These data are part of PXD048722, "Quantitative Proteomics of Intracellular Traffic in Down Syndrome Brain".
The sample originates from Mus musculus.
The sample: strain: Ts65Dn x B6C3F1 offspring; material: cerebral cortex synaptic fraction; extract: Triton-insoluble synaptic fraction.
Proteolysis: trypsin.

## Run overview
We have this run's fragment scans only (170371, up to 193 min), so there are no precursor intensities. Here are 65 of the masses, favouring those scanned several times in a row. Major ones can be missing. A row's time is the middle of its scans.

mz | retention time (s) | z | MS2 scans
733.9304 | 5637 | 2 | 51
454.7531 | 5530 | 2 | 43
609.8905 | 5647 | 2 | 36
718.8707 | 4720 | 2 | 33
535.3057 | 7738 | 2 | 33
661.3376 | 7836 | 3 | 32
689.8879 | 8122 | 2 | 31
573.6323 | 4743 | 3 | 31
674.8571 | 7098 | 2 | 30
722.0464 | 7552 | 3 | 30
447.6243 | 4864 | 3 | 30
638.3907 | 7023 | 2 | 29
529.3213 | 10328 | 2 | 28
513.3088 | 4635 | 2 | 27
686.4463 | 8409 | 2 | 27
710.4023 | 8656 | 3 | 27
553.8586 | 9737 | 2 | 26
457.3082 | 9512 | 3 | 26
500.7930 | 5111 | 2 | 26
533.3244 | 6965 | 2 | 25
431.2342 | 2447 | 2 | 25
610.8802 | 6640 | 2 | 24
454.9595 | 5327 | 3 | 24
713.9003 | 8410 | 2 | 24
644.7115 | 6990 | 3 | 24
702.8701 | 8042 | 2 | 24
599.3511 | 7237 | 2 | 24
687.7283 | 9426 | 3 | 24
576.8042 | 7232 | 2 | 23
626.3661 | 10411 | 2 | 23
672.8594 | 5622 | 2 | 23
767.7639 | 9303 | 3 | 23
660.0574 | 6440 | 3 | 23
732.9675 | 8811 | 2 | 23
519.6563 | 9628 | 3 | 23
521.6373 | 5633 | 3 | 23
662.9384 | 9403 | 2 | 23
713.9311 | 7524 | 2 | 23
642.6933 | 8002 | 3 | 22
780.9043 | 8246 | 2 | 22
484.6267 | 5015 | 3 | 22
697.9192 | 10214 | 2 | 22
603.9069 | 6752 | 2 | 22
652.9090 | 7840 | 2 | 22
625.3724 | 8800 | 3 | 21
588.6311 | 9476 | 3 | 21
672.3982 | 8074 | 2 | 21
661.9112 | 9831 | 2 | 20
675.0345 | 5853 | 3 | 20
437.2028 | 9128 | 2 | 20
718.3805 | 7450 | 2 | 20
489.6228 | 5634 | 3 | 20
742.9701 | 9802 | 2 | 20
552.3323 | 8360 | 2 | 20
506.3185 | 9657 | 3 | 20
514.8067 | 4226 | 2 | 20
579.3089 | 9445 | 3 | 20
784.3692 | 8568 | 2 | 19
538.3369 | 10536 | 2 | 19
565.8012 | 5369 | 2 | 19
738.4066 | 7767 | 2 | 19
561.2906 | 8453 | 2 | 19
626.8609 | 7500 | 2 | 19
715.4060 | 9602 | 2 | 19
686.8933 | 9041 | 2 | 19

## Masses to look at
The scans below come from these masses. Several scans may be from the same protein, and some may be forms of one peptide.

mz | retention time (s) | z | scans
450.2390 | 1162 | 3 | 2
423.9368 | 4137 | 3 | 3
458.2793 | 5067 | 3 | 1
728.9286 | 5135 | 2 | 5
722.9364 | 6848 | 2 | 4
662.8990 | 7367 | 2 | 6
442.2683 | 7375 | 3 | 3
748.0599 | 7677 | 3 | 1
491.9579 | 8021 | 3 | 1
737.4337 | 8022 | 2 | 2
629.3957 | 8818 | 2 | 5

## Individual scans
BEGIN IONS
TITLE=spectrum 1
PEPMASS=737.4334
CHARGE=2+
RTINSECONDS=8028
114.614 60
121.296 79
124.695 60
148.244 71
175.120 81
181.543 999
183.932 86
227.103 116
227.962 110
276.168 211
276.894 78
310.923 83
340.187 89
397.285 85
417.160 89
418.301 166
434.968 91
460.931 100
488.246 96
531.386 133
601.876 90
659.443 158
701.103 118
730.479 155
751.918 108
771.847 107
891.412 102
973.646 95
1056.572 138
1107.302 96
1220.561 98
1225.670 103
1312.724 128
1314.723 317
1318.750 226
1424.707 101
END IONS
Sequence: (+304.21)-LLQAPELETR
Confidence: 99%
Source protein: NAD(+) hydrolase SARM1 (Sarm1, Q6PDS3)
Fragment matches: 175.120 -> y1, 276.168 -> y2, 340.187 -> internal PEL, 418.301 -> b1, 531.386 -> b2, 659.443 -> b3, 730.479 -> b4, 1056.572 -> y9

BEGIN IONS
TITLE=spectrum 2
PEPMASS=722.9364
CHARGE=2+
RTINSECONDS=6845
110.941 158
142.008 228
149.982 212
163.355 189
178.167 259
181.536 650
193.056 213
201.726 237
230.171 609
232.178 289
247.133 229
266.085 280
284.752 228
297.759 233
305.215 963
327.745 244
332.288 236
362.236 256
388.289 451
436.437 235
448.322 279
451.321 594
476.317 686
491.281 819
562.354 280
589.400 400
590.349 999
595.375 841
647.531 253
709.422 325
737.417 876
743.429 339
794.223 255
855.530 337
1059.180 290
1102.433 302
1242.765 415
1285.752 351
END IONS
Sequence: (+304.21)-GEVFIGSK(+304.21)
Confidence: 99%
Source protein: ArfGAP with dual PH domains 1 (Adap1, E9PY16)
Fragment matches: 305.215 -> whole tag, 362.236 -> b1, 451.321 -> y1, 491.281 -> b2, 562.354 -> a3, 590.349 -> b3, 595.375 -> y3, 709.422 -> a4, 737.417 -> b4, 855.530 -> y5

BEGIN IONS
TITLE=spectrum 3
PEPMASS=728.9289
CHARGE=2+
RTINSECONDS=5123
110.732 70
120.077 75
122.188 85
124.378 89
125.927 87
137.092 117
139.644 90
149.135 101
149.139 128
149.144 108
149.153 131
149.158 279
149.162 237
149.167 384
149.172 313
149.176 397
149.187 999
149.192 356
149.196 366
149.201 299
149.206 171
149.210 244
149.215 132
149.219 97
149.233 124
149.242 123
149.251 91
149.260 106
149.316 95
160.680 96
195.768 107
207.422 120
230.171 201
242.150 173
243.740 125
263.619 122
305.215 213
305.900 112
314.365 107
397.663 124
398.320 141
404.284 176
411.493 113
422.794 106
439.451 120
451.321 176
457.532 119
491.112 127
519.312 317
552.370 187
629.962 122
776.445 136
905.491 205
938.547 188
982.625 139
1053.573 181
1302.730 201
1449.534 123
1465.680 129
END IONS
Sequence: (+304.21)-VDDALTSK(+304.21)
Confidence: 80%
Other candidates: (+304.21)-VDDALSTK(+304.21) (10%)
These differ by one swap of neighbours.
Source protein: Adenosine deaminase domain-containing protein 1 (Adad1, Q5SUE7), if the peptide is right
Fragment matches (best match): 305.215 -> whole tag, 404.284 -> b1, 451.321 -> y1, 519.312 -> b2, 938.547 -> y6, 1053.573 -> y7

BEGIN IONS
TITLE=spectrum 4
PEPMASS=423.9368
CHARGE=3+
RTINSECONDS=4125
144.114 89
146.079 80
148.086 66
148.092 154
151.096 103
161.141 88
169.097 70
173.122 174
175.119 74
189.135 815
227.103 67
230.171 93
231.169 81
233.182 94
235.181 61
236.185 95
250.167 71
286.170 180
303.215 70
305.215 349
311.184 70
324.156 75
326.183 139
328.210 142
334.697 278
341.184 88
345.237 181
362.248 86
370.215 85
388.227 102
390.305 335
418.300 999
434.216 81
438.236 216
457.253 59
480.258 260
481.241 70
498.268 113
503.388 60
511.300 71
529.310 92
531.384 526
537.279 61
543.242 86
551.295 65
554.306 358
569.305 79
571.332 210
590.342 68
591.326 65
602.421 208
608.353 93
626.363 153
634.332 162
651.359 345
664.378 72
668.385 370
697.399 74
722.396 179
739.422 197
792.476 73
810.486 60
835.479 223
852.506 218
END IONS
Sequence: (+304.21)-LLHSLGLGR
Confidence: 80%
Source protein: Zinc transporter ZIP5 (Slc39a5, Q9D856), if the peptide is right
Fragment matches: 175.119 -> y1, 305.215 -> whole tag, 370.215 -> y7^2, 390.305 -> a1, 418.300 -> b1, 503.388 -> a2, 531.384 -> b2, 722.396 -> y7-NH3, 739.422 -> y7, 835.479 -> y8-NH3, 852.506 -> y8

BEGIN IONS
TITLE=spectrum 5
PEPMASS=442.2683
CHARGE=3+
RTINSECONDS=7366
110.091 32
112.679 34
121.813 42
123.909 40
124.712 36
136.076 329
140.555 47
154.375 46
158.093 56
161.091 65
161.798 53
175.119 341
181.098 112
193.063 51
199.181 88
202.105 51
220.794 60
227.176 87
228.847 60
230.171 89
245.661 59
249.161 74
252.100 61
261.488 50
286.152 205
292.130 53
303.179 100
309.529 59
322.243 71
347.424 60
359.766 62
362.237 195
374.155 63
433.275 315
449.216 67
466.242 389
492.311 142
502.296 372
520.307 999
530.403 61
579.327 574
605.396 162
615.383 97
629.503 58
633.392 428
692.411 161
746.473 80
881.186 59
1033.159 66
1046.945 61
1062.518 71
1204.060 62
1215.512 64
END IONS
Sequence: (+304.21)-GASLLLYQR
Confidence: 99%
Source protein: SLIT-ROBO Rho GTPase-activating protein 2 (Srgap2, Q91Z67)
Fragment matches: 136.076 -> imm. Y, 158.093 -> y1-NH3, 175.119 -> y1, 199.181 -> internal LL-CO, 227.176 -> internal LL, 286.152 -> y2-NH3, 292.130 -> internal YQ, 303.179 -> y2, 362.237 -> b1, 433.275 -> b2, 449.216 -> y3-NH3, 466.242 -> y3, 492.311 -> a3, 502.296 -> b3-H2O, 520.307 -> b3, 579.327 -> y4, 605.396 -> a4, 615.383 -> b4-H2O, 633.392 -> b4, 692.411 -> y5, 746.473 -> b5

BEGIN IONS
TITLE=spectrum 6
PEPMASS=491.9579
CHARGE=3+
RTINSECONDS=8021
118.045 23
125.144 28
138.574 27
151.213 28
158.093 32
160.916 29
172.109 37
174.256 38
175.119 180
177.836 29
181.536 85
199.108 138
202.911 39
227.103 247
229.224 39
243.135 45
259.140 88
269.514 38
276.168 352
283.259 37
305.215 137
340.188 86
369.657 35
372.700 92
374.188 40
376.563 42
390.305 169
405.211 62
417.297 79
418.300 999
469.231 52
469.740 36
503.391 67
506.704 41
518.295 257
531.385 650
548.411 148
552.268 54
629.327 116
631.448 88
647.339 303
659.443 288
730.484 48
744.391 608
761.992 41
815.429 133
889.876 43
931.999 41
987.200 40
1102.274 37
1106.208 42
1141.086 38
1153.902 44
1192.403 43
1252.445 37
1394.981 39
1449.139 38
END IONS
The same neutral mass as scan 1, at another charge and at about the same time. Shared peaks include scan 1's b1, b2, b3, b4, y1 and y2.
Sequence: (+304.21)-LLQAPELETR
Confidence: 99%
Source protein: NAD(+) hydrolase SARM1 (Sarm1, Q6PDS3)
Fragment matches: 158.093 -> y1-NH3, 175.119 -> y1, 199.108 -> internal PE-CO, 227.103 -> internal PE, 243.135 -> internal EL, 259.140 -> y2-NH3, 276.168 -> y2, 305.215 -> whole tag, 340.188 -> internal PEL, 372.700 -> y6^2, 390.305 -> a1, 405.211 -> y3, 418.300 -> b1, 469.231 -> internal PELE, 503.391 -> a2, 518.295 -> y4, 531.385 -> b2, 629.327 -> y5-H2O, 631.448 -> a3, 647.339 -> y5, 659.443 -> b3, 730.484 -> b4, 744.391 -> y6, 815.429 -> y7

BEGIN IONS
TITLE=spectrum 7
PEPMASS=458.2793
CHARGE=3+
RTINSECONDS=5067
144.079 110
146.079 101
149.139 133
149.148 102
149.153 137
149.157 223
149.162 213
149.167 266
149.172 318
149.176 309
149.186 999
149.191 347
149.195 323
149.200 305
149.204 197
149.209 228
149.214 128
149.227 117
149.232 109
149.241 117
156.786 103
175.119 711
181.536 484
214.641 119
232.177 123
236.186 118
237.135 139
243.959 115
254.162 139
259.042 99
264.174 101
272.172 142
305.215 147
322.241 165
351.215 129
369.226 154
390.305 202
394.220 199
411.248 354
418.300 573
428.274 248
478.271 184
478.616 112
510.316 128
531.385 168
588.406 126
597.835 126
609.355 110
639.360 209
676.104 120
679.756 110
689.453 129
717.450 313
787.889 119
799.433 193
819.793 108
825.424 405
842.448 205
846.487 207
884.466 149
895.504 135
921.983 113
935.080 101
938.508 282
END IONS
Sequence: (+304.21)-LLGEEVPRR
Confidence: 99%
Source protein: NAD(+) hydrolase SARM1 (Sarm1, Q6PDS3)
Fragment matches: 175.119 -> y1, 214.641 -> y3^2, 264.174 -> y4^2, 305.215 -> whole tag, 390.305 -> a1, 411.248 -> y3-NH3, 418.300 -> b1, 428.274 -> y3, 478.271 -> y8^2, 510.316 -> y4-NH3, 531.385 -> b2, 588.406 -> b3, 639.360 -> y5-NH3, 689.453 -> a4, 717.450 -> b4, 825.424 -> y7-NH3, 842.448 -> y7, 846.487 -> b5, 938.508 -> y8-NH3

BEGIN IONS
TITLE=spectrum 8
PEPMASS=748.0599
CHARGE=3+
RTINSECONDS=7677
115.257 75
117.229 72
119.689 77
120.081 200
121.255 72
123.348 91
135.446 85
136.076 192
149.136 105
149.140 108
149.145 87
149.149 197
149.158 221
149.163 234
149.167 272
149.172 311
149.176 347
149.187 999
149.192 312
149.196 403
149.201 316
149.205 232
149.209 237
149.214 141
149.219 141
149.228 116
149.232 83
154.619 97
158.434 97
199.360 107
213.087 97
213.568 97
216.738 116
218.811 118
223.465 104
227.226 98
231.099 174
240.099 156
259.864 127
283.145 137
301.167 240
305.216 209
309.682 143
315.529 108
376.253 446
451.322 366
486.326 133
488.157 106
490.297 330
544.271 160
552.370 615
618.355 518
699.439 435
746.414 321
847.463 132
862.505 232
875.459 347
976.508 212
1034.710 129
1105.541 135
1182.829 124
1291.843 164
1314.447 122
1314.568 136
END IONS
Sequence: (+304.21)-ANQQETEQFYFTK(+304.21)
Confidence: 99%
Source protein: SLIT-ROBO Rho GTPase-activating protein 2 (Srgap2, Q91Z67)
Fragment matches: 120.081 -> imm. F, 136.076 -> imm. Y, 305.216 -> whole tag, 376.253 -> b1, 451.322 -> y1, 490.297 -> b2, 552.370 -> y2, 618.355 -> b3, 699.439 -> y3, 746.414 -> b4, 847.463 -> a5, 862.505 -> y4, 875.459 -> b5, 976.508 -> b6, 1105.541 -> b7

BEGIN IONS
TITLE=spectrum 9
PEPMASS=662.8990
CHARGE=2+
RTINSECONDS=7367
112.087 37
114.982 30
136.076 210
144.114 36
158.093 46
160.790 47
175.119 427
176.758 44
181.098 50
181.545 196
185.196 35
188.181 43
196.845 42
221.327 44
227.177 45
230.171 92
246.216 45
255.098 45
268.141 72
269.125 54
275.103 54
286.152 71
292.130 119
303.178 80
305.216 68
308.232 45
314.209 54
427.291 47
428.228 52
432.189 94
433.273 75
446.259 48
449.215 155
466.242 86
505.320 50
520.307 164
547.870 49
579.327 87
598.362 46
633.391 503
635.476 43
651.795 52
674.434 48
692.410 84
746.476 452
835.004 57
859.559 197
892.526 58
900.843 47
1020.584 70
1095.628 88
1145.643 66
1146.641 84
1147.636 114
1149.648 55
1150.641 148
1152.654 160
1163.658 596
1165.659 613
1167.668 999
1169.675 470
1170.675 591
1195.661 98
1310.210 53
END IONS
The same neutral mass as scan 5, in a different charge state and at about the same time. The peaks in common include scan 5's b3, b4, b5, y1, y2, y3, y4 and y5.
Sequence: (+304.21)-GASLLLYQR
Confidence: 99%
Source protein: SLIT-ROBO Rho GTPase-activating protein 2 (Srgap2, Q91Z67)
Fragment matches: 112.087 -> imm. R-NH3, 136.076 -> imm. Y, 158.093 -> y1-NH3, 175.119 -> y1, 286.152 -> y2-NH3, 303.178 -> y2, 305.216 -> whole tag, 314.209 -> internal SLL, 427.291 -> internal SLLL, 433.273 -> b2, 449.215 -> y3-NH3, 466.242 -> y3, 520.307 -> b3, 579.327 -> y4, 633.391 -> b4, 692.410 -> y5, 746.476 -> b5, 859.559 -> b6, 892.526 -> y7

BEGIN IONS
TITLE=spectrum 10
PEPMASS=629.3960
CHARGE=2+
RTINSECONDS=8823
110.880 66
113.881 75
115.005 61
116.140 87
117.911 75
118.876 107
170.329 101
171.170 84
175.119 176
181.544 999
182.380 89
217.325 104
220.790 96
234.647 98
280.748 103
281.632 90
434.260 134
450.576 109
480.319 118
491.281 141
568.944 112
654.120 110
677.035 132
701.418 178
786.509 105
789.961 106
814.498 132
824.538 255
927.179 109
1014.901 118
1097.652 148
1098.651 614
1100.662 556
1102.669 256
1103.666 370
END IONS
Sequence: (+304.21)-EGPLLVLGR
Confidence: 98%
Source protein: Peptidyl-glycine alpha-amidating monooxygenase (Pam, P97467)
Fragment matches: 175.119 -> y1, 434.260 -> b1, 491.281 -> b2, 701.418 -> b4, 786.509 -> a5, 814.498 -> b5, 824.538 -> y8

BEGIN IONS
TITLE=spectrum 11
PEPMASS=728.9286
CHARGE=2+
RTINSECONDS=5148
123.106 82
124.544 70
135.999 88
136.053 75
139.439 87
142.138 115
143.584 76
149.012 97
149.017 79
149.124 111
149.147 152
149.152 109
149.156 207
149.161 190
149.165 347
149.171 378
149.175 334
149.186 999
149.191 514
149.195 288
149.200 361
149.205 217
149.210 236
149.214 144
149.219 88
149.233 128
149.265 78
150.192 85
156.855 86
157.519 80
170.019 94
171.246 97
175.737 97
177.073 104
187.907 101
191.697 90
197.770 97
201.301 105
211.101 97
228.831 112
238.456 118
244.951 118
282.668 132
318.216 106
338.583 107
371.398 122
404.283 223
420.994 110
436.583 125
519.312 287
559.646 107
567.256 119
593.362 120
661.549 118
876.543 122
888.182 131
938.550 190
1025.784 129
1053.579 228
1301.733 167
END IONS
Sequence: (+304.21)-VDDALTSK(+304.21)
Confidence: 85%
Source protein: Adenosine deaminase domain-containing protein 1 (Adad1, Q5SUE7)
Fragment matches: 404.283 -> b1, 519.312 -> b2, 938.550 -> y6, 1053.579 -> y7

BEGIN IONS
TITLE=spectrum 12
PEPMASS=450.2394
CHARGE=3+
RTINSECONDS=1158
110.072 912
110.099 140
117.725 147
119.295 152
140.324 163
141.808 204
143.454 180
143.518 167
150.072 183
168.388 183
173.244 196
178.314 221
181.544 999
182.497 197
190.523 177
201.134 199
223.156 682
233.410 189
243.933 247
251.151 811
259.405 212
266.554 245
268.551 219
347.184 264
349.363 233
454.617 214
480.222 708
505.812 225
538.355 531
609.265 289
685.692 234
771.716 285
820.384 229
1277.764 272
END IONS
Sequence: HLNDETTSK(+304.21)
Confidence: 98%
Source protein: CYFIP-related Rac1 interactor B (Cyrib, Q921M7)
Fragment matches: 110.072 -> imm. H, 223.156 -> a2, 251.151 -> b2, 347.184 -> b3-H2O, 480.222 -> b4, 538.355 -> y2, 609.265 -> b5

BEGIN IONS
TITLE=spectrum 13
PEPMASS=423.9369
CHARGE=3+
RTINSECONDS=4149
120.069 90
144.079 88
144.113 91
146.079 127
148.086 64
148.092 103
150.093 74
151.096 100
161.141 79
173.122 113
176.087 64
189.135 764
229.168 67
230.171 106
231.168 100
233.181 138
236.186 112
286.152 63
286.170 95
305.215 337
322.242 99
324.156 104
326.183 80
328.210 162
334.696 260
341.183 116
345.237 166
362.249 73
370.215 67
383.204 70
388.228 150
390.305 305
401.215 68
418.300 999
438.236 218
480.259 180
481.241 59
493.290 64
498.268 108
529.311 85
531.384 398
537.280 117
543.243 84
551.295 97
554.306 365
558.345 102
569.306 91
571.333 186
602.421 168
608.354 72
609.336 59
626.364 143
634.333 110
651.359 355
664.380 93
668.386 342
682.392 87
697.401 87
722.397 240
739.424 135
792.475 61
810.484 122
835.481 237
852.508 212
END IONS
Sequence: (+304.21)-LLHSLGLGR
Confidence: 75%
Source protein: Zinc transporter ZIP5 (Slc39a5, Q9D856), if the peptide is right
Fragment matches: 305.215 -> whole tag, 370.215 -> y7^2, 390.305 -> a1, 418.300 -> b1, 531.384 -> b2, 722.397 -> y7-NH3, 739.424 -> y7, 835.481 -> y8-NH3, 852.508 -> y8

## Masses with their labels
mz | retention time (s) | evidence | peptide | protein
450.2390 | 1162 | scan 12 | HLNDETTSK(+304.21) | Cyrib
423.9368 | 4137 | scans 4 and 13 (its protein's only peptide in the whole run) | (+304.21)-LLHSLGLGR (uncertain) | Slc39a5, if the peptide is right (rests on one peptide)
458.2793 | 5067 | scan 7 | (+304.21)-LLGEEVPRR | Sarm1
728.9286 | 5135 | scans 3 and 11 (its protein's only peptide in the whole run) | (+304.21)-VDDALTSK(+304.21) | Adad1 (rests on one peptide)
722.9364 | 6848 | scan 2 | (+304.21)-GEVFIGSK(+304.21) | Adap1
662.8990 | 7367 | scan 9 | (+304.21)-GASLLLYQR | Srgap2
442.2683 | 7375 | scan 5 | (+304.21)-GASLLLYQR | Srgap2
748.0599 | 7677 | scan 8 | (+304.21)-ANQQETEQFYFTK(+304.21) | Srgap2
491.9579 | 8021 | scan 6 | (+304.21)-LLQAPELETR | Sarm1
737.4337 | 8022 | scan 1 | (+304.21)-LLQAPELETR | Sarm1
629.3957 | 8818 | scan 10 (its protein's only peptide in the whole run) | (+304.21)-EGPLLVLGR | Pam (rests on one peptide)

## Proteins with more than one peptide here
- Scans 1, 6 and 7: 2 peptides of NAD(+) hydrolase SARM1 (Sarm1, Q6PDS3). These scans cover residues 132-141 and 396-404 of its 724 residues.
- Scans 5, 8 and 9: 2 peptides of SLIT-ROBO Rho GTPase-activating protein 2 (Srgap2, Q91Z67). These scans cover residues 441-453 and 752-760 of its 1071 residues.